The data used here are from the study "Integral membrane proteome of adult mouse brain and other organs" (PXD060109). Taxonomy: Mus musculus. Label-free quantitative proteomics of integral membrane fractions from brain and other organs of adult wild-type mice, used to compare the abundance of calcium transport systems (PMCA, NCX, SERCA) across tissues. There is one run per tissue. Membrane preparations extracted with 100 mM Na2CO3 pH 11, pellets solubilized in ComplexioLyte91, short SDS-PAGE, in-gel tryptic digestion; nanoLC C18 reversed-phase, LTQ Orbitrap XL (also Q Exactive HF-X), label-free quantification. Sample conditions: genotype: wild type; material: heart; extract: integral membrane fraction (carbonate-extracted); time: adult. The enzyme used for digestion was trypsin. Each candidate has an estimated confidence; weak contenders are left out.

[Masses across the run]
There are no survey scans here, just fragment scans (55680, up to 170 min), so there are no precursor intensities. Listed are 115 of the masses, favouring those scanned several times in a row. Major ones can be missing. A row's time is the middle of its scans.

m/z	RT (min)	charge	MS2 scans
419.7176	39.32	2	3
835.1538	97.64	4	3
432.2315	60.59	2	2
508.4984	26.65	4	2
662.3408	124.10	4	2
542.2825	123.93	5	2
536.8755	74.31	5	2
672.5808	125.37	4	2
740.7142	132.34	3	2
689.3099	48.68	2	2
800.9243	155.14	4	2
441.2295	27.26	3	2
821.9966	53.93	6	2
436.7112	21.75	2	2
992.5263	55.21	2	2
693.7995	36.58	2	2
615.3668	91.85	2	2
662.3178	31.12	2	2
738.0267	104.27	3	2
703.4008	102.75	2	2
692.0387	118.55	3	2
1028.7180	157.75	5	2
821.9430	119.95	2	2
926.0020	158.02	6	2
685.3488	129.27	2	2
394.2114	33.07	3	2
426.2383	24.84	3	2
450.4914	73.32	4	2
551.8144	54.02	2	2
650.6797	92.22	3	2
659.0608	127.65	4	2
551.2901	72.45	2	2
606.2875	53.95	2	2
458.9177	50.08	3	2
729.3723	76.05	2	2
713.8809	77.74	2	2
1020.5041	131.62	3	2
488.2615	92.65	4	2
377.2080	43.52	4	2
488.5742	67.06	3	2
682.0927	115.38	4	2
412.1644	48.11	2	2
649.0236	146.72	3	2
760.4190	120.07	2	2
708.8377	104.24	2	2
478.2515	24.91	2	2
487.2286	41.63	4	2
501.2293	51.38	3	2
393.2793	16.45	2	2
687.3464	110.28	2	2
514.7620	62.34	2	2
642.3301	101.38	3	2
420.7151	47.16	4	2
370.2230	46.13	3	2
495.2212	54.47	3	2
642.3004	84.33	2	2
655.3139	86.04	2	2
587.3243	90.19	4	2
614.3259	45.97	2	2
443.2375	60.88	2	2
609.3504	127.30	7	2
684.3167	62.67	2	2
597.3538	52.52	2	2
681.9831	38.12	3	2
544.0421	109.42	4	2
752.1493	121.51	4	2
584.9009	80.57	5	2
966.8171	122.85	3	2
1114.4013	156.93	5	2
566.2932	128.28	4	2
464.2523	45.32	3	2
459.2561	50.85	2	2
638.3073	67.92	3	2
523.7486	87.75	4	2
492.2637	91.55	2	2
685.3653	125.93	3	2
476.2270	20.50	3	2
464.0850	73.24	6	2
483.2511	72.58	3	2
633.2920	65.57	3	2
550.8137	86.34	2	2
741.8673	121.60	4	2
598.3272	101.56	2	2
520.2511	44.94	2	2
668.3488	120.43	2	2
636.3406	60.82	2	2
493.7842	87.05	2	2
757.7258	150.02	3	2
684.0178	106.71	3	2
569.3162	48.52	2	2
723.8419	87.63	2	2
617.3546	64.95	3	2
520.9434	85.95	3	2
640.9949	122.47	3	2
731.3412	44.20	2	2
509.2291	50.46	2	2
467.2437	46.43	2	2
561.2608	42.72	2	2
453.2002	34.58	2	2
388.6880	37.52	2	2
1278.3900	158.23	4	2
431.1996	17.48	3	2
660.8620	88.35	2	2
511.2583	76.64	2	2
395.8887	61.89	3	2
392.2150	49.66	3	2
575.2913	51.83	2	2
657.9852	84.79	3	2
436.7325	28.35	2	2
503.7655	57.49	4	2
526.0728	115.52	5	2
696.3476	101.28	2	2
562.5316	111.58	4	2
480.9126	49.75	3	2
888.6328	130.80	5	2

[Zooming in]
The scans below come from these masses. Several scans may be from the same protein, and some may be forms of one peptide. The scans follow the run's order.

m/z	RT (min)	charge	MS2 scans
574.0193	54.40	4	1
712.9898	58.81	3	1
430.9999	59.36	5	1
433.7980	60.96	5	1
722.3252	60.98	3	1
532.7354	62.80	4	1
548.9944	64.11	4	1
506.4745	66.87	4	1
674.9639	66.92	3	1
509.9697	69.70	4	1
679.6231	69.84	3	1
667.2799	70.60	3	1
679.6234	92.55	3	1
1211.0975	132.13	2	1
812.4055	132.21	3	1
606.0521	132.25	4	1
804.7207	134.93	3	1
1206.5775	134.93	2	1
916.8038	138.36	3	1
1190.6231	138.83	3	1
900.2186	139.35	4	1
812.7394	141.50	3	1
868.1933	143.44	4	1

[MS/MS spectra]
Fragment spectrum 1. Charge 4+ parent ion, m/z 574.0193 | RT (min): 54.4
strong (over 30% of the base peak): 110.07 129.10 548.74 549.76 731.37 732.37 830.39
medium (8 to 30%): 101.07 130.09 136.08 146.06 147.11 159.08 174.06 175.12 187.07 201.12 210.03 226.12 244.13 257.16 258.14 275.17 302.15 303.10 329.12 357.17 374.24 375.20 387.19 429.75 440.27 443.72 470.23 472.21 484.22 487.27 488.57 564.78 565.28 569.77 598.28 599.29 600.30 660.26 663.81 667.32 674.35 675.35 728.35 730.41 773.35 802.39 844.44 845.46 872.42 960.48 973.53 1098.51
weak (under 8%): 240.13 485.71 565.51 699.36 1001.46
Marked peaks:
mz,ion
147.11,y1
440.27,y3
600.30,y4
728.35,y5
443.72,y7++
1001.46,y8
1098.51,y9
549.76,y9++
599.29,y10++
663.81,y11++
488.57,y12+++
667.32,b5
830.39,b6
484.22,b7++
548.74,b8++
598.28,b9++
129.10,y1-H2O
130.09,y1-NH3
802.39,a6
569.77,precursor-NH3++++
101.07,Imm-Q
110.07,Imm-H
136.08,Imm-Y
Peptide matches:
1) RFFESYHEVPDGTQC(+57.02)HRK: confident, 99%
Likely interfering peptide: DADIGVAEAER [z=2] - y1 175.12, b2 187.07, y3 375.20, b5 472.21, y6 674.35, y7 731.37

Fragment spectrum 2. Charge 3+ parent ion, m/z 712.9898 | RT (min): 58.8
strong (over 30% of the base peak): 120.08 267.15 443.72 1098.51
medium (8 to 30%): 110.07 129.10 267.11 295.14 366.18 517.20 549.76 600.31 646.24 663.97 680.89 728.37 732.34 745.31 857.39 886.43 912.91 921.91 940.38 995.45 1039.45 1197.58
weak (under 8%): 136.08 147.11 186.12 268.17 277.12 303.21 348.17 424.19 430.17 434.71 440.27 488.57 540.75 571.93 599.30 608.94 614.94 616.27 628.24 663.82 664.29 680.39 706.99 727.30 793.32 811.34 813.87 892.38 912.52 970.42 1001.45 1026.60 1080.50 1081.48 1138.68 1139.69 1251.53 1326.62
Relative to scan 1, this peptide measures about 156.10 Da lighter. Shared peaks include scan 1's y4, y5, y7++, y8, y9, y9++, y10++ and y11++.
Marked peaks:
mz,ion
147.11,y1
303.21,y2
440.27,y3
600.31,y4
728.37,y5
886.43,y7
443.72,y7++
1001.45,y8
1098.51,y9
549.76,y9++
1197.58,y10
599.30,y10++
1326.62,y11
663.82,y11++
732.34,y12++
813.87,y13++
857.39,y14++
571.93,y14+++
921.91,y15++
614.94,y15+++
995.45,y16++
663.97,y16+++
295.14,b2
424.19,b3
811.34,b6
940.38,b7
1039.45,b8
1251.53,b10
129.10,y1-H2O
434.71,y7-H2O++
1080.50,y9-H2O
1081.48,y9-NH3
540.75,y9-H2O++
912.91,y15-H2O++
793.32,b6-H2O
267.15,a2
706.99,precursor-H2O+++
267.11,HE internal
277.12,FE internal
348.17,HEV-H2O internal
366.18,HEV internal
430.17,YHE internal
517.20,ESYH internal
110.07,Imm-H
120.08,Imm-F
136.08,Imm-Y
Peptide matches:
1) FFESYHEVPDGTQC(+57.02)HRK: confident, 99%

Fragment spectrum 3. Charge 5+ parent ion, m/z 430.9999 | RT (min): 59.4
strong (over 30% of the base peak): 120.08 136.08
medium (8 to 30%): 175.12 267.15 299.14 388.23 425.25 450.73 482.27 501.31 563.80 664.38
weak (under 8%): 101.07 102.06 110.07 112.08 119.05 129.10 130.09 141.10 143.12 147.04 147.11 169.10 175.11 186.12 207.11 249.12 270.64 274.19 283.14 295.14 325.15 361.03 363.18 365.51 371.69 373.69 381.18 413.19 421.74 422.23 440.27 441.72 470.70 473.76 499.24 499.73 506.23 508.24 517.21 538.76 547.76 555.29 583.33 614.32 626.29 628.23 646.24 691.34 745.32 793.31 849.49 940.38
Against scan 2, the neutral mass is about 14.02 Da heavier. The peaks in common include scan 2's b2, b7, y1 and y3. Shifted by that mass, divided by the ion's charge: scan 2's y4 to 614.32, y7++ to 450.73.
Marked peaks:
mz,ion
147.11,y1
440.27,y3
614.32,y4
371.69,y5++
450.73,y7++
508.24,y8++
295.14,b2
940.38,b7
470.70,b7++
129.10,y1-H2O
130.09,y1-NH3
363.18,y5-NH3++
441.72,y7-H2O++
547.76,y9-H2O++
267.15,a2
101.07,Imm-Q
102.06,Imm-E
110.07,Imm-H
120.08,Imm-F
136.08,Imm-Y
Peptide matches:
1) FFESYHEVPDGTQC(+71.04)HRK: fairly confident, 90%

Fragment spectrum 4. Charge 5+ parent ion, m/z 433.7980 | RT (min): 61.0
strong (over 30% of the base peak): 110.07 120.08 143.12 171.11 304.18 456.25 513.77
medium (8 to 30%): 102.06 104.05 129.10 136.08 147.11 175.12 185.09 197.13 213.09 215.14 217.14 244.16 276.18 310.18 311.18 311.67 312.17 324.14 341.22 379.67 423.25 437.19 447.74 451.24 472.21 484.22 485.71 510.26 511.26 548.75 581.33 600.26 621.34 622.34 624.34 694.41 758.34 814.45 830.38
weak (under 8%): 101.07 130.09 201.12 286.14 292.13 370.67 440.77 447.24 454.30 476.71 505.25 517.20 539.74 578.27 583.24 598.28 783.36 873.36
Relative to scan 1, this peptide measures about 128.09 Da lighter. The peaks in common include scan 1's b6, b7++, b8++ and b9++. Moved by the same mass, divided by the ion's charge: that scan's y3 to 312.17 (y2 here), y4 to 472.21 (y3 here), y5 to 600.26 (y4 here), y7++ to 379.67 (y6++ here), y8 to 873.36 (y7 here).
Marked peaks:
mz,ion
175.12,y1
312.17,y2
472.21,y3
600.26,y4
758.34,y6
379.67,y6++
873.36,y7
437.19,y7++
485.71,y8++
324.14,y8+++
304.18,b2
451.24,b3
830.38,b6
484.22,b7++
548.75,b8++
598.28,b9++
583.24,y4-NH3
292.13,y4-NH3++
370.67,y6-H2O++
476.71,y8-H2O++
539.74,b8-H2O++
276.18,a2
423.25,a3
185.09,PD-CO internal
197.13,VP internal
213.09,PD internal
517.20,ESYH internal
101.07,Imm-Q
102.06,Imm-E
110.07,Imm-H
120.08,Imm-F
136.08,Imm-Y
Peptide matches:
1) RFFESYHEVPDGTQC(+57.02)HR: confident, 99%

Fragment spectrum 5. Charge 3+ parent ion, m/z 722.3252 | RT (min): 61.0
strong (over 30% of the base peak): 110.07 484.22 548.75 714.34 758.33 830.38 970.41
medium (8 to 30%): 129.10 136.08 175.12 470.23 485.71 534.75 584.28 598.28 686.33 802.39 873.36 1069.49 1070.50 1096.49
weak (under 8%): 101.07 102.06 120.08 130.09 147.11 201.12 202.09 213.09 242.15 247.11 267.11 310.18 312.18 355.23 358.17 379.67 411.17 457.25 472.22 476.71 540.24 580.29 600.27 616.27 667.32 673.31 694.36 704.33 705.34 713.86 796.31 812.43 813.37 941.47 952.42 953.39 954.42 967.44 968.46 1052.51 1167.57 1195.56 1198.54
The same neutral mass as scan 4, in a different charge state and at about the same time. Shared peaks include that scan's b9++, y1, y2, y4, y6, y6++, y7 and y8++.
Marked peaks:
mz,ion
175.12,y1
312.18,y2
600.27,y4
758.33,y6
379.67,y6++
873.36,y7
970.41,y8
485.71,y8++
1069.49,y9
1198.54,y10
580.29,b4
667.32,b5
830.38,b6
967.44,b7
484.22,b7++
1096.49,b8
548.75,b8++
1195.56,b9
598.28,b9++
704.33,b11++
952.42,y8-H2O
953.39,y8-NH3
476.71,y8-H2O++
813.37,b6-NH3
802.39,a6
213.09,PD internal
267.11,HE internal
101.07,Imm-Q
102.06,Imm-E
110.07,Imm-H
120.08,Imm-F
136.08,Imm-Y
Peptide matches:
1) RFFESYHEVPDGTQC(+57.02)HR: confident, 99%

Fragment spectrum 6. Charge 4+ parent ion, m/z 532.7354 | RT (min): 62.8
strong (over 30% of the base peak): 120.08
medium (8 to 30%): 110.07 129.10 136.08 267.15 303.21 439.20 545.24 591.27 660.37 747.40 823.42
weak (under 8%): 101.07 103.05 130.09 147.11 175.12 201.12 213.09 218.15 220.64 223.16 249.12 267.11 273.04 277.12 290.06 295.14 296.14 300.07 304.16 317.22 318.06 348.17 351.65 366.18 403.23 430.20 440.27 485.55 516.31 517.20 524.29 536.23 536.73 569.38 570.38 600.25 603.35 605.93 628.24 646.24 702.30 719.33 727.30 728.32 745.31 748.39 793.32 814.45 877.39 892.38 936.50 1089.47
Against scan 2, this peptide measures about 9.04 Da lighter. Recurring here: that scan's b2, y1, y2 and y3. Moved by the same mass, divided by the ion's charge: scan 2's y4 to 591.27, y5 to 719.33, y7 to 877.39, y7++ to 439.20, y9 to 1089.47.
Marked peaks:
mz,ion
147.11,y1
303.21,y2
440.27,y3
220.64,y3++
591.27,y4
296.14,y4++
719.33,y5
877.39,y7
439.20,y7++
1089.47,y9
545.24,y9++
485.55,y12+++
295.14,b2
129.10,y1-H2O
130.09,y1-NH3
702.30,y5-NH3
351.65,y5-NH3++
430.20,y7-H2O++
536.23,y9-H2O++
536.73,y9-NH3++
267.15,a2
213.09,PD internal
249.12,FE-CO internal
267.11,HE internal
277.12,FE internal
348.17,HEV-H2O internal
366.18,HEV internal
517.20,ESYH internal
101.07,Imm-Q
110.07,Imm-H
120.08,Imm-F
136.08,Imm-Y
Peptide matches:
1) FFESYHEVPDGTQC(+47.98)HRK: fairly confident, 90%

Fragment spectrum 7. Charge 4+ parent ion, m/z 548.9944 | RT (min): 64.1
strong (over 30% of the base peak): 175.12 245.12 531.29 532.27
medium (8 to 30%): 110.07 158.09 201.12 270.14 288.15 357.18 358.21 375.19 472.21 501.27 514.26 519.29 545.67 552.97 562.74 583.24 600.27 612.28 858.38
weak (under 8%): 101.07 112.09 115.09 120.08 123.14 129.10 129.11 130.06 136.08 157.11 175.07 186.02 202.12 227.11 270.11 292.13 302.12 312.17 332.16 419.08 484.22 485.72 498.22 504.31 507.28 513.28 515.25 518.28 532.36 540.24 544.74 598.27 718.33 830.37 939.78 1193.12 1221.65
Relative to scan 5, this peptide measures about 27.99 Da heavier. Recurring here: scan 5's y1, y2, y4 and y8++. Shifted by that mass, divided by the ion's charge: that scan's b6 to 858.38, b7++ to 498.22, b8++ to 562.74, b9++ to 612.28, b11++ to 718.33.
Marked peaks:
mz,ion
175.12,y1
312.17,y2
472.21,y3
600.27,y4
485.72,y8++
858.38,b6
498.22,b7++
562.74,b8++
612.28,b9++
718.33,b11++
157.11,y1-H2O
158.09,y1-NH3
583.24,y4-NH3
292.13,y4-NH3++
129.11,a1
544.74,precursor-NH3++++
101.07,Imm-Q
110.07,Imm-H
112.09,Imm-R-NH3
120.08,Imm-F
136.08,Imm-Y
Peptide matches:
1) RFFES(+27.99)YHEVPDGTQC(+57.02)HR: tentative, 60%
2) (+27.99)-RFFESYHEVPDGTQC(+57.02)HR: doubtful, 20%
The doubt is over which residue is modified.

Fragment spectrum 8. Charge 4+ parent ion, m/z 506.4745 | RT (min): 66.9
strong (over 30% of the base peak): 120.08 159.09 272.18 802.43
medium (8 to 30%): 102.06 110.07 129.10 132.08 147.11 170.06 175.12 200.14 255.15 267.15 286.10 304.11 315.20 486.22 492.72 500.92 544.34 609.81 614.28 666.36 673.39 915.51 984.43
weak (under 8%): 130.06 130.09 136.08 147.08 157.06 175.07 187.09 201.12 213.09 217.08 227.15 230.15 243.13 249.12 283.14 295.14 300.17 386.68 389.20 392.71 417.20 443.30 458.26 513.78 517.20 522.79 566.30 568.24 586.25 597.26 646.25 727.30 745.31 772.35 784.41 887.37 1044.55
Marked peaks:
mz,ion
175.12,y1
486.22,y3
614.28,y4
772.35,y6
386.68,y6++
887.37,y7
984.43,y8
492.72,y8++
295.14,b2
597.26,y4-NH3
267.15,a2
517.20,ESYH internal
102.06,Imm-E
110.07,Imm-H
120.08,Imm-F
136.08,Imm-Y
Peptide matches:
1) FFESYHEVPDGTQC(+71.04)HR: tentative, 40%

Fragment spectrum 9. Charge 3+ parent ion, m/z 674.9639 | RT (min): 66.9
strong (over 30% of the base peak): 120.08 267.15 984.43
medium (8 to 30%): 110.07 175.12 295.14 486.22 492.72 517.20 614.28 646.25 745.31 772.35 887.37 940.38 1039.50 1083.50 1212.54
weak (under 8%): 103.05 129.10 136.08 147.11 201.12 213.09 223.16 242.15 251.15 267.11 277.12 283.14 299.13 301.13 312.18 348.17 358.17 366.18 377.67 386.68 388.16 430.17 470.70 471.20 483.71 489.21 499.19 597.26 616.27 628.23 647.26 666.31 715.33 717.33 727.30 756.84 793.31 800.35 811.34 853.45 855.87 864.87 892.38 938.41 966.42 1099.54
Relative to scan 3, this peptide measures about 128.09 Da lighter. Shared peaks include scan 3's b2, b7 and b7++. Moved by the same mass, divided by the ion's charge: that scan's y3 to 312.18 (y2 here), y4 to 486.22 (y3 here), y7++ to 386.68 (y6++ here).
Marked peaks:
mz,ion
175.12,y1
312.18,y2
486.22,y3
614.28,y4
715.33,y5
358.17,y5++
772.35,y6
386.68,y6++
887.37,y7
984.43,y8
492.72,y8++
1083.50,y9
1212.54,y10
756.84,y12++
800.35,y13++
864.87,y14++
938.41,y15++
295.14,b2
811.34,b6
940.38,b7
470.70,b7++
597.26,y4-NH3
299.13,y4-NH3++
377.67,y6-H2O++
966.42,y8-H2O
483.71,y8-H2O++
855.87,y14-H2O++
267.15,a2
213.09,PD internal
267.11,HE internal
277.12,FE internal
348.17,HEV-H2O internal
366.18,HEV internal
388.16,SYH internal
430.17,YHE internal
517.20,ESYH internal
110.07,Imm-H
120.08,Imm-F
136.08,Imm-Y
471.20,b7++ isotope
Peptide matches:
1) FFESYHEVPDGTQC(+71.04)HR: fairly confident, 90%

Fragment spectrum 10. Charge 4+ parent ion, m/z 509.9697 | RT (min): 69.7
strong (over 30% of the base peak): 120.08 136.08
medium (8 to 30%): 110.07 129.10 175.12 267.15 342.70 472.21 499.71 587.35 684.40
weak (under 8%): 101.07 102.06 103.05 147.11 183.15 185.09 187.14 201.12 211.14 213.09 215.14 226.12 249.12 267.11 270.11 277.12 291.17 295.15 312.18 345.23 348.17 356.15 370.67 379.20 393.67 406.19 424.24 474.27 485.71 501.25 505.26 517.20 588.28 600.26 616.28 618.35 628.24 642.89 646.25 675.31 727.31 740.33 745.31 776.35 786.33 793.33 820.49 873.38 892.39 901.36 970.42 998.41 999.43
Against scan 9, the neutral mass is about 13.98 Da heavier. The peaks in common include that scan's b2, y1 and y2. Shifted by that mass, divided by the ion's charge: scan 9's y6 to 786.33, y6++ to 393.67, y7 to 901.36, y8 to 998.41, y8++ to 499.71.
Marked peaks:
mz,ion
175.12,y1
312.18,y2
472.21,y3
600.26,y4
786.33,y6
393.67,y6++
901.36,y7
998.41,y8
499.71,y8++
295.15,b2
356.15,y5-H2O++
793.33,b6-H2O
267.15,a2
185.09,PD-CO internal
213.09,PD internal
249.12,FE-CO internal
267.11,HE internal
270.11,PDG internal
277.12,FE internal
517.20,ESYH internal
101.07,Imm-Q
102.06,Imm-E
110.07,Imm-H
120.08,Imm-F
136.08,Imm-Y
Peptide matches:
1) FFESYHEVPDGT(+27.99)QC(+57.02)HR: fairly confident, 90%

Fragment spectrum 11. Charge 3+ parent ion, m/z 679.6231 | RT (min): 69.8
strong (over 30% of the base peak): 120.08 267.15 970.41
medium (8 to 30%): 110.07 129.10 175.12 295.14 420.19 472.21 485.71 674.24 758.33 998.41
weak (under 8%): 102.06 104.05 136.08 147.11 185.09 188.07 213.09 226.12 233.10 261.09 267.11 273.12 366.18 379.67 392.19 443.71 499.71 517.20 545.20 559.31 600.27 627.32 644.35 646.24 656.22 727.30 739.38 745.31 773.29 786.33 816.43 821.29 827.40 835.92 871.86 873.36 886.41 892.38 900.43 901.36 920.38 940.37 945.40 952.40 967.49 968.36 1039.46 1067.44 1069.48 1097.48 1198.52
Same neutral mass as scan 10, at another charge and at about the same time. A modification may sit on another residue here, which would move the fragments between the two sites. The peaks in common include that scan's b2, y1, y3 and y4.
Marked peaks:
mz,ion
175.12,y1
472.21,y3
600.27,y4
758.33,y6
379.67,y6++
873.36,y7
970.41,y8
485.71,y8++
1069.48,y9
1198.52,y10
871.86,y14++
945.40,y15++
295.14,b2
1067.44,b8
952.40,y8-H2O
267.15,a2
185.09,PD-CO internal
213.09,PD internal
267.11,HE internal
366.18,HEV internal
545.20,ES(+27.99)YH internal
102.06,Imm-E
110.07,Imm-H
120.08,Imm-F
136.08,Imm-Y
Peptide matches:
1) FFES(+27.99)YHEVPDGTQC(+57.02)HR: fairly confident, 85%

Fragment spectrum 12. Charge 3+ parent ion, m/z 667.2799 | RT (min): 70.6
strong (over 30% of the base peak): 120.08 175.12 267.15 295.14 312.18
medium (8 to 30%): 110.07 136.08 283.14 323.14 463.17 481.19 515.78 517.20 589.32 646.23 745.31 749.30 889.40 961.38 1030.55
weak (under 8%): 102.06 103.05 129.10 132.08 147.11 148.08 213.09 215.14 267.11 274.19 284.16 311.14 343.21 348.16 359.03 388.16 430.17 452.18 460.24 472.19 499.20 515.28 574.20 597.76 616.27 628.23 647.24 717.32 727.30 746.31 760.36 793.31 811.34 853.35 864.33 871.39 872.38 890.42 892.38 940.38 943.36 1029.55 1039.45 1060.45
Against scan 6, this peptide measures about 128.09 Da lighter. Recurring here: scan 6's b2. Moved by the same mass: that scan's y2 to 175.12 (y1 here), y3 to 312.18 (y2 here), y4 to 463.17 (y3 here), y7 to 749.30 (y6 here), y9 to 961.38 (y8 here).
Marked peaks:
mz,ion
175.12,y1
312.18,y2
463.17,y3
749.30,y6
864.33,y7
961.38,y8
481.19,y8++
1060.45,y9
745.31,y12++
853.35,y14++
295.14,b2
811.34,b6
940.38,b7
1039.45,b8
574.20,y4-NH3
943.36,y8-H2O
472.19,y8-H2O++
267.15,a2
213.09,PD internal
267.11,HE internal
388.16,SYH internal
430.17,YHE internal
517.20,ESYH internal
102.06,Imm-E
110.07,Imm-H
120.08,Imm-F
136.08,Imm-Y
Peptide matches:
1) FFESYHEVPDGTQC(+47.98)HR: fairly confident, 90%

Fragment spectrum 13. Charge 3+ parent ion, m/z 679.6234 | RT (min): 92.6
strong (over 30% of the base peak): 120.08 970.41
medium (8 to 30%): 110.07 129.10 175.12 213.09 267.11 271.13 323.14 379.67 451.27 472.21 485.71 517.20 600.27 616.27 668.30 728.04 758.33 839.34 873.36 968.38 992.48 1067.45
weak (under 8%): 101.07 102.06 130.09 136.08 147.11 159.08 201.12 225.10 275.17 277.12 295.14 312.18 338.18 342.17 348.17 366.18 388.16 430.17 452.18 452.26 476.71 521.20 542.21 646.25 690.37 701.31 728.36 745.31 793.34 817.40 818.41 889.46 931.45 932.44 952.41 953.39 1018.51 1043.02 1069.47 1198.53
Same precursor as scan 11, but 23 min later. A modification may sit on another residue here, which would move the fragments between the two sites. The peaks in common include scan 11's y4, y6, y6++, y7, y8, y8++, y9 and y10.
Marked peaks:
mz,ion
175.12,y1
312.18,y2
472.21,y3
600.27,y4
701.31,y5
758.33,y6
379.67,y6++
873.36,y7
970.41,y8
485.71,y8++
1069.47,y9
1198.53,y10
668.30,y11++
793.34,y13++
323.14,b2
452.18,b3
839.34,b6
968.38,b7
1067.45,b8
952.41,y8-H2O
953.39,y8-NH3
476.71,y8-H2O++
521.20,b4-H2O
295.14,a2
159.08,GT internal
213.09,PD internal
267.11,HE internal
277.12,FE internal
348.17,HEV-H2O internal
366.18,HEV internal
388.16,SYH internal
517.20,ESYH internal
101.07,Imm-Q
102.06,Imm-E
110.07,Imm-H
120.08,Imm-F
136.08,Imm-Y
Peptide matches:
1) (+27.99)-FFESYHEVPDGTQC(+57.02)HR: fairly confident, 85%

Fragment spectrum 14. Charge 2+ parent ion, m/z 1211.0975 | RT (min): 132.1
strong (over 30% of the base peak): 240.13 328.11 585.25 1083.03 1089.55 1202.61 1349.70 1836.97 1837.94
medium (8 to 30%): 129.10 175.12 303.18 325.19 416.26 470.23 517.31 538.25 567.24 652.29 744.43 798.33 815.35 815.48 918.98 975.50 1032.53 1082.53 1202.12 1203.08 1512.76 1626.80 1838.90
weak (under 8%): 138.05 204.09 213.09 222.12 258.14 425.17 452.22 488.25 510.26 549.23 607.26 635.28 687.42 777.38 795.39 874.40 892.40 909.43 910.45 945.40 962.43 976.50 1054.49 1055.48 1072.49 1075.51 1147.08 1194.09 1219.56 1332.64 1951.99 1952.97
Marked peaks:
mz,ion
175.12,y1
303.18,y3
416.26,y4
517.31,y5
687.42,y7
744.43,y8
815.48,y9
975.50,y10
1032.53,y11
1089.55,y12
1349.70,y14
1512.76,y15
1626.80,y16
918.98,y18++
976.50,y19++
1082.53,y21++
258.14,b2
470.23,b4
585.25,b5
795.39,b7
909.43,b8
1072.49,b9
1219.56,b10
1332.64,b11
240.13,b2-H2O
452.22,b4-H2O
567.24,b5-H2O
777.38,b7-H2O
892.40,b8-NH3
1054.49,b9-H2O
1055.48,b9-NH3
213.09,PD internal
325.19,PLN internal
328.11,PDD internal
488.25,PLNY internal
538.25,PDDPL internal
652.29,PDDPLN internal
1083.03,y21++ isotope
Peptide matches:
1) EKPDDPLNYFIGGC(+57.02)AGGLTLGAR: confident, 99%

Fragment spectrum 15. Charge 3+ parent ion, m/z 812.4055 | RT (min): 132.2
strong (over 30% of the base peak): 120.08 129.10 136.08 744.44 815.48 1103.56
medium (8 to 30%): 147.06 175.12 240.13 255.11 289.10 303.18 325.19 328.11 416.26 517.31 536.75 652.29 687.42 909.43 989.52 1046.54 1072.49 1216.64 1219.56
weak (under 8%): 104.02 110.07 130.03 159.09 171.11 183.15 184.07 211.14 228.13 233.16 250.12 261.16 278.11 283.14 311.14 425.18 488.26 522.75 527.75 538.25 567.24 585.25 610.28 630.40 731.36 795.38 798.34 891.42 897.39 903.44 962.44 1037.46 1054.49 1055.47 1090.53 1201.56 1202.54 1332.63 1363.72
Relative to scan 14, this peptide measures about 14.01 Da heavier. The peaks in common include scan 14's b11, y1, y3, y4, y5, y7, y8 and y9. Shifted by that mass: that scan's y10 to 989.52, y11 to 1046.54, y12 to 1103.56, y14 to 1363.72.
Marked peaks:
mz,ion
175.12,y1
303.18,y3
416.26,y4
517.31,y5
630.40,y6
687.42,y7
744.44,y8
815.48,y9
989.52,y10
1046.54,y11
1103.56,y12
1216.64,y13
1363.72,y14
585.25,b5
795.38,b7
909.43,b8
1072.49,b9
536.75,b9++
1219.56,b10
610.28,b10++
1332.63,b11
240.13,b2-H2O
567.24,b5-H2O
891.42,b8-H2O
1054.49,b9-H2O
1055.47,b9-NH3
527.75,b9-H2O++
1201.56,b10-H2O
1202.54,b10-NH3
171.11,IG internal
183.15,PL-CO internal
211.14,PL internal
228.13,LN internal
233.16,FI-CO internal
250.12,NY-CO internal
261.16,FI internal
278.11,NY internal
283.14,YF-CO internal
289.10,GGC(+71.04) internal
311.14,YF internal
325.19,PLN internal
328.11,PDD internal
425.18,NYF internal
538.25,PDDPL internal
652.29,PDDPLN internal
120.08,Imm-F
136.08,Imm-Y
Peptide matches:
1) EKPDDPLNYFIGGC(+71.04)AGGLTLGAR: fairly confident, 90%

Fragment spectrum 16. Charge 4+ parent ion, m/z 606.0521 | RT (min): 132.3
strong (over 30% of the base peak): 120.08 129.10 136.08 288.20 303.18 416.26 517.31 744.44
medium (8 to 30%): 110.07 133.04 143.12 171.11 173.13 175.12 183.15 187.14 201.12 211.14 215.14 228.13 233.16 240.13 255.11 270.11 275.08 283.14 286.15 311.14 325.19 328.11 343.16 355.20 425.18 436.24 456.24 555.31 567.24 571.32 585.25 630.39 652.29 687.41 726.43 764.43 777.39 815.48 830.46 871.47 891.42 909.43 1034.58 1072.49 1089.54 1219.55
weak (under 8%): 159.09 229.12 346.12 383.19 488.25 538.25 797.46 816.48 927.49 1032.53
The same neutral mass as scan 14, in a different charge state and at about the same time. Recurring here: that scan's y3, y4, y5, y7, y8, y9, y11 and y12.
Marked peaks:
mz,ion
175.12,y1
303.18,y3
416.26,y4
517.31,y5
630.39,y6
687.41,y7
744.44,y8
815.48,y9
488.25,y10++
1032.53,y11
1089.54,y12
355.20,b3
585.25,b5
909.43,b8
1072.49,b9
1219.55,b10
286.15,y3-NH3
726.43,y8-H2O
797.46,y9-H2O
240.13,b2-H2O
567.24,b5-H2O
777.39,b7-H2O
891.42,b8-H2O
143.12,IG-CO internal
171.11,IG internal
183.15,PL-CO internal
187.14,LT-CO internal
211.14,PL internal
215.14,LT internal
228.13,LN internal
275.08,GGC(+57.02) internal
283.14,YF-CO internal
311.14,YF internal
325.19,PLN internal
328.11,PDD internal
346.12,GGC(+57.02)A internal
425.18,NYF internal
538.25,PDDPL internal
120.08,Imm-F
133.04,Imm-C(cam)
136.08,Imm-Y
Peptide matches:
1) EKPDDPLNYFIGGC(+57.02)AGGLTLGAR: confident, 99%

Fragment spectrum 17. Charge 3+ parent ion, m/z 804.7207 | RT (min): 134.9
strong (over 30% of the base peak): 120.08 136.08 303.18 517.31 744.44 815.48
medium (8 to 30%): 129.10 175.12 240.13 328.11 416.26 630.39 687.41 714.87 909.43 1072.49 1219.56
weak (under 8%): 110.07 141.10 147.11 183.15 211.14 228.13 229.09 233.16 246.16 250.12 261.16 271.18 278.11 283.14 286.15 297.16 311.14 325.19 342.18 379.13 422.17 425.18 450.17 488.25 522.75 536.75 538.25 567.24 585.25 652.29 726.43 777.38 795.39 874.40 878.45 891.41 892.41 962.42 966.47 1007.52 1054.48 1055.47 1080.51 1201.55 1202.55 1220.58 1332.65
Compared with scan 16, this peptide measures about 9.04 Da lighter. Shared peaks include that scan's y1, y3, y4, y5, y6, y7, y8 and y9. Shifted by that mass: that scan's y12 to 1080.51.
Marked peaks:
mz,ion
175.12,y1
246.16,y2
303.18,y3
416.26,y4
517.31,y5
630.39,y6
687.41,y7
744.44,y8
815.48,y9
966.47,y10
1080.51,y12
585.25,b5
795.39,b7
909.43,b8
1072.49,b9
536.75,b9++
1219.56,b10
1332.65,b11
286.15,y3-NH3
726.43,y8-H2O
240.13,b2-H2O
567.24,b5-H2O
777.38,b7-H2O
891.41,b8-H2O
892.41,b8-NH3
1054.48,b9-H2O
1201.55,b10-H2O
183.15,PL-CO internal
211.14,PL internal
228.13,LN internal
233.16,FI-CO internal
250.12,NY-CO internal
261.16,FI internal
278.11,NY internal
283.14,YF-CO internal
311.14,YF internal
325.19,PLN internal
328.11,PDD internal
379.13,IGGC(+47.98) internal
425.18,NYF internal
488.25,PLNY internal
538.25,PDDPL internal
652.29,PDDPLN internal
120.08,Imm-F
136.08,Imm-Y
1202.55,b10-H2O isotope
Peptide matches:
1) EKPDDPLNYFIGGC(+47.98)AGGLTLGAR: fairly confident, 90%

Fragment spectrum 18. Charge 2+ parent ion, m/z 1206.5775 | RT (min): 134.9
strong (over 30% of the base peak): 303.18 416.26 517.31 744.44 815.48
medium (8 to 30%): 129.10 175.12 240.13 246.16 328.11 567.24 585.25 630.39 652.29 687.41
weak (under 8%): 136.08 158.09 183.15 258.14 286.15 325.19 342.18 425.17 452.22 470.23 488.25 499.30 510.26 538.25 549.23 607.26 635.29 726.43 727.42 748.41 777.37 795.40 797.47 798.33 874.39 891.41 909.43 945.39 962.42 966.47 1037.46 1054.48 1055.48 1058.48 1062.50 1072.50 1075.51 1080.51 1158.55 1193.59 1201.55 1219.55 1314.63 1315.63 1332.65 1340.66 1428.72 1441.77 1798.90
Same neutral mass as scan 17, in a different charge state and at about the same time. Recurring here: that scan's y4, y5, y6, y7, y8, y9, y10 and y12.
Marked peaks:
mz,ion
175.12,y1
246.16,y2
303.18,y3
416.26,y4
517.31,y5
630.39,y6
687.41,y7
744.44,y8
815.48,y9
966.47,y10
1080.51,y12
1193.59,y13
1340.66,y14
258.14,b2
470.23,b4
585.25,b5
795.40,b7
909.43,b8
1072.50,b9
1219.55,b10
1332.65,b11
158.09,y1-NH3
286.15,y3-NH3
499.30,y5-H2O
726.43,y8-H2O
1062.50,y12-H2O
240.13,b2-H2O
452.22,b4-H2O
567.24,b5-H2O
777.37,b7-H2O
891.41,b8-H2O
1054.48,b9-H2O
1201.55,b10-H2O
1314.63,b11-H2O
1315.63,b11-NH3
325.19,PLN internal
328.11,PDD internal
488.25,PLNY internal
538.25,PDDPL internal
652.29,PDDPLN internal
748.41,PLNYFI internal
136.08,Imm-Y
1055.48,b9-H2O isotope
Peptide matches:
1) EKPDDPLNYFIGGC(+47.98)AGGLTLGAR: fairly confident, 90%

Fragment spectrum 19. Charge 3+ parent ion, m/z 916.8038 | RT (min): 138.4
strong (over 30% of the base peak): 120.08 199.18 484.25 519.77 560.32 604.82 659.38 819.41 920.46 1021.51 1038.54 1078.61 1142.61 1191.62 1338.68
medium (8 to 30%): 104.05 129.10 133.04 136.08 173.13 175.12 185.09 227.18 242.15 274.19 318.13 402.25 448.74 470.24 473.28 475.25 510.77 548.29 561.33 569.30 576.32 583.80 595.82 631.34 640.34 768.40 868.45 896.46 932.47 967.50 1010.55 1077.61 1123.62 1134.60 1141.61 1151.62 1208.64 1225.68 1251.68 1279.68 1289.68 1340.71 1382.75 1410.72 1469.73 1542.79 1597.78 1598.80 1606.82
Marked peaks:
mz,ion
175.12,y1
274.19,y2
402.25,y3
473.28,y4
560.32,y5
659.38,y6
819.41,y7
920.46,y8
1021.51,y9
1134.60,y10
1191.62,y11
1338.68,y12
1469.73,y13
1597.78,y15
896.46,b8
448.74,b8++
967.50,b9
484.25,b9++
1038.54,b10
519.77,b10++
1151.62,b11
576.32,b11++
1208.64,b12
604.82,b12++
1279.68,b13
640.34,b13++
1410.72,b14
475.25,b9-H2O++
510.77,b10-H2O++
595.82,b12-H2O++
631.34,b13-H2O++
129.10,a2
1010.55,a10
1123.62,a11
1251.68,a13
242.15,AIG internal
104.05,Imm-M
120.08,Imm-F
133.04,Imm-C(cam)
136.08,Imm-Y
Peptide matches:
1) VGRYTFTAAAIGAMFGLTTC(+57.02)VSAQVR: confident, 99%

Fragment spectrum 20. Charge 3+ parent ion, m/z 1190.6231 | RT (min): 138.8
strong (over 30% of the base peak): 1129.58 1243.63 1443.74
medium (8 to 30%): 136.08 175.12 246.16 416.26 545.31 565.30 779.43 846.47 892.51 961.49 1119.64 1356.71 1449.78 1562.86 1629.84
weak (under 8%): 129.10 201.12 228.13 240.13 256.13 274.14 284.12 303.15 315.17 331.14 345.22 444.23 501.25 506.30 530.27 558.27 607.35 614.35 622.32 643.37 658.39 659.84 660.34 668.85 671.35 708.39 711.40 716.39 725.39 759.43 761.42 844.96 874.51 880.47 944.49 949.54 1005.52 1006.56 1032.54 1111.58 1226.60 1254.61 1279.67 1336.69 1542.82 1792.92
Marked peaks:
mz,ion
175.12,y1
246.16,y2
345.22,y3
416.26,y4
545.31,y5
658.39,y6
759.43,y7
846.47,y8
961.49,y9
1032.54,y10
1129.58,y11
565.30,y11++
1243.63,y12
622.32,y12++
1356.71,y13
1443.74,y14
1542.82,y15
1629.84,y16
1792.92,y17
506.30,b4
607.35,b5
708.39,b6
779.43,b7
892.51,b8
949.54,b9
1006.56,b10
1119.64,b11
1279.67,b12
1336.69,b13
668.85,b13++
1449.78,b14
725.39,b14++
1562.86,b15
1111.58,y11-H2O
1226.60,y12-NH3
761.42,b7-H2O
874.51,b8-H2O
659.84,b13-H2O++
660.34,b13-NH3++
716.39,b14-H2O++
844.96,b17-H2O++
880.47,b18-H2O++
1005.52,b20-H2O++
201.12,SL internal
228.13,LN internal
256.13,TTA-H2O internal
274.14,TTA internal
284.12,PAD internal
315.17,SLN internal
331.14,GIC(+57.02) internal
444.23,IC(+57.02)GI internal
136.08,Imm-Y
Peptide matches:
1) KTYITTALGGIC(+57.02)GIIGSAYSVSLNPADSTLEAVAR: confident, 99%

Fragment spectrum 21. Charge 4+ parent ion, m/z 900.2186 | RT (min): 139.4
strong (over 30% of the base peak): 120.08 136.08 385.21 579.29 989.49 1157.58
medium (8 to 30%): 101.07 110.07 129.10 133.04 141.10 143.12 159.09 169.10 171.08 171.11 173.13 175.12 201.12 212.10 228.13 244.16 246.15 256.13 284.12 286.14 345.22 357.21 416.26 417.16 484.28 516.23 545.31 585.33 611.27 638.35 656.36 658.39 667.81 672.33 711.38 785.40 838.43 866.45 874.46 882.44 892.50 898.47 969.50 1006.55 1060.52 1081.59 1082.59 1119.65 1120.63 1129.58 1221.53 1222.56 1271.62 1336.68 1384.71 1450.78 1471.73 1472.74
Relative to scan 20, this peptide measures about 28.00 Da heavier. Shared peaks include scan 20's b11, b13, y1, y2, y3, y4, y5 and y6. Shifted by that mass, divided by the ion's charge: that scan's y8 to 874.46, y9 to 989.49, y10 to 1060.52, y11 to 1157.58, y11++ to 579.29.
Marked peaks:
mz,ion
175.12,y1
246.15,y2
345.22,y3
416.26,y4
545.31,y5
658.39,y6
874.46,y8
989.49,y9
1060.52,y10
1157.58,y11
579.29,y11++
1271.62,y12
1384.71,y13
1471.73,y14
892.50,b8
1006.55,b10
1119.65,b11
1336.68,b13
141.10,PA-CO internal
143.12,LG-CO internal
169.10,PA internal
171.11,LG internal
173.13,SL-CO internal
201.12,SL internal
212.10,NP internal
228.13,LN internal
284.12,PAD internal
133.04,Imm-C(cam)
136.08,Imm-Y
1472.74,y14 isotope
Peptide matches:
1) KTYITTALGGIC(+57.02)GIIGSAYSVSLNPADS(+27.99)TLEAVAR: tentative, 55%
2) KTYITTALGGIC(+57.02)GIIGSAYSVSLNPADST(+27.99)LEAVAR: doubtful, 35%
The doubt is over which residue is modified.

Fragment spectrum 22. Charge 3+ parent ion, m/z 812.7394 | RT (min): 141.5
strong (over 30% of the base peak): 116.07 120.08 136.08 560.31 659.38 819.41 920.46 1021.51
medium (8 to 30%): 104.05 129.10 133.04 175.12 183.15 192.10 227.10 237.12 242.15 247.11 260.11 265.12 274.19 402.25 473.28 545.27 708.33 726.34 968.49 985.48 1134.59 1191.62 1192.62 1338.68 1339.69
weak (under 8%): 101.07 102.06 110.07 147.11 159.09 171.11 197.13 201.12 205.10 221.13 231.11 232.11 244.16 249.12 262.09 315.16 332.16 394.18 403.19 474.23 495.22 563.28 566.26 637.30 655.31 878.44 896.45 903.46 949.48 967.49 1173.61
Against scan 19, this peptide measures about 312.19 Da lighter. Shared peaks include scan 19's y5, y6, y7, y8, y9, y10, y11 and y12. Moved by the same mass: scan 19's b9 to 655.31 (b6 here), b10 to 726.34 (b7 here), b12 to 896.45 (b9 here), b13 to 967.49 (b10 here).
Marked peaks:
mz,ion
175.12,y1
274.19,y2
402.25,y3
473.28,y4
560.31,y5
659.38,y6
819.41,y7
920.46,y8
1021.51,y9
1134.59,y10
1191.62,y11
1338.68,y12
265.12,b2
655.31,b6
726.34,b7
896.45,b9
967.49,b10
1173.61,y11-H2O
247.11,b2-H2O
394.18,b3-H2O
495.22,b4-H2O
566.26,b5-H2O
637.30,b6-H2O
708.33,b7-H2O
878.44,b9-H2O
949.48,b10-H2O
237.12,a2
171.11,IG internal
205.10,FG internal
221.13,TF-CO internal
231.11,TF-H2O internal
232.11,C(+57.02)V-CO internal
242.15,AIG internal
249.12,TF internal
260.11,C(+57.02)V internal
262.09,TC(+57.02) internal
315.16,TAAA internal
101.07,Imm-Q
104.05,Imm-M
120.08,Imm-F
133.04,Imm-C(cam)
136.08,Imm-Y
968.49,b10 isotope
1192.62,y11 isotope
1339.69,y12 isotope
Peptide matches:
1) YTFTAAAIGAMFGLTTC(+57.02)VSAQVR: confident, 99%

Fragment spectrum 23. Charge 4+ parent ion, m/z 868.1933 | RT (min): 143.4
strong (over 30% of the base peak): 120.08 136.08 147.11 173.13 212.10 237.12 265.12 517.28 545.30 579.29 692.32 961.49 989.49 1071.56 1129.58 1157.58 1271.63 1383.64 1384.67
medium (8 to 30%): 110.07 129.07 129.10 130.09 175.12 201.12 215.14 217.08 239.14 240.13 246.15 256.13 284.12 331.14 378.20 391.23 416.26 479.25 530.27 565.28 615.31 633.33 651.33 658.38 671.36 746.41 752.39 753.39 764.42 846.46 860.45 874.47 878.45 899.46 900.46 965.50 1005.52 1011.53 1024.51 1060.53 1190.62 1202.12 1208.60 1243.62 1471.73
Compared with scan 20, the neutral mass is about 100.10 Da lighter. Recurring here: scan 20's y1, y2, y4, y5 and y6.
Marked peaks:
mz,ion
175.12,y1
246.15,y2
416.26,y4
545.30,y5
658.38,y6
874.47,y8
989.49,y9
1060.53,y10
1157.58,y11
579.29,y11++
1271.63,y12
1471.73,y14
265.12,b2
378.20,b3
479.25,b4
651.33,b6
764.42,b7
878.45,b9
1208.60,b12
633.33,b6-H2O
746.41,b7-H2O
860.45,b9-H2O
237.12,a2
173.13,SL-CO internal
201.12,SL internal
212.10,NP internal
215.14,IT internal
217.08,S(+27.99)T internal
284.12,PAD internal
331.14,GIC(+57.02) internal
136.08,Imm-Y
Peptide matches:
1) TYITTALGGIC(+57.02)GIIGSAYSVSLNPADS(+27.99)TLEAVAR: tentative, 50%
2) TYITTALGGIC(+57.02)GIIGSAYSVSLNPADST(+27.99)LEAVAR: doubtful, 30%
The doubt is over which residue is modified.

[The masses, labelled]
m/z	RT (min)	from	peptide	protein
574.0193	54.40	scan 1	RFFESYHEVPDGTQC(+57.02)HRK	Ndufa11
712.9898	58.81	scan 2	FFESYHEVPDGTQC(+57.02)HRK	Ndufa11
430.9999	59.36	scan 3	FFESYHEVPDGTQC(+71.04)HRK	Ndufa11
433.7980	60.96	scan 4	RFFESYHEVPDGTQC(+57.02)HR	Ndufa11
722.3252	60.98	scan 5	RFFESYHEVPDGTQC(+57.02)HR	Ndufa11
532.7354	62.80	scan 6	FFESYHEVPDGTQC(+47.98)HRK	Ndufa11
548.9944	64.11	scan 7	RFFES(+27.99)YHEVPDGTQC(+57.02)HR (site uncertain)	Ndufa11
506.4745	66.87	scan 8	FFESYHEVPDGTQC(+71.04)HR (only a guess)	Ndufa11, if the peptide is right
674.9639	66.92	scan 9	FFESYHEVPDGTQC(+71.04)HR	Ndufa11
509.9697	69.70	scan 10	FFESYHEVPDGT(+27.99)QC(+57.02)HR	Ndufa11
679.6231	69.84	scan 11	FFES(+27.99)YHEVPDGTQC(+57.02)HR	Ndufa11
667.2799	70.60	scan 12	FFESYHEVPDGTQC(+47.98)HR	Ndufa11
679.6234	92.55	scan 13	(+27.99)-FFESYHEVPDGTQC(+57.02)HR	Ndufa11
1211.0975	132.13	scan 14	EKPDDPLNYFIGGC(+57.02)AGGLTLGAR	Ndufa11
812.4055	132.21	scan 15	EKPDDPLNYFIGGC(+71.04)AGGLTLGAR	Ndufa11
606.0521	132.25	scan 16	EKPDDPLNYFIGGC(+57.02)AGGLTLGAR	Ndufa11
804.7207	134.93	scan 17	EKPDDPLNYFIGGC(+47.98)AGGLTLGAR	Ndufa11
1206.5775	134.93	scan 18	EKPDDPLNYFIGGC(+47.98)AGGLTLGAR	Ndufa11
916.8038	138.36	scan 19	VGRYTFTAAAIGAMFGLTTC(+57.02)VSAQVR	Ndufa11
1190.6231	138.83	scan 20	KTYITTALGGIC(+57.02)GIIGSAYSVSLNPADSTLEAVAR	a variant or close relative of Ndufa11
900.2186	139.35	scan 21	KTYITTALGGIC(+57.02)GIIGSAYSVSLNPADS(+27.99)TLEAVAR (site uncertain)	a variant or close relative of Ndufa11
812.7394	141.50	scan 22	YTFTAAAIGAMFGLTTC(+57.02)VSAQVR	Ndufa11
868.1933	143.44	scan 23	TYITTALGGIC(+57.02)GIIGSAYSVSLNPADS(+27.99)TLEAVAR (site uncertain)	a variant or close relative of Ndufa11

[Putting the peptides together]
- Scans 1, 2, 3, 4, 5, 6, 7, 9, 10, 11, 12, 13, 14, 15, 16, 17, 18, 19, 20, 21, 22 and 23: 9 peptides of NADH dehydrogenase [ubiquinone] 1 alpha subcomplex subunit 11 (Ndufa11, Q9D8B4) or of its close relatives. Scan 8 may belong here too.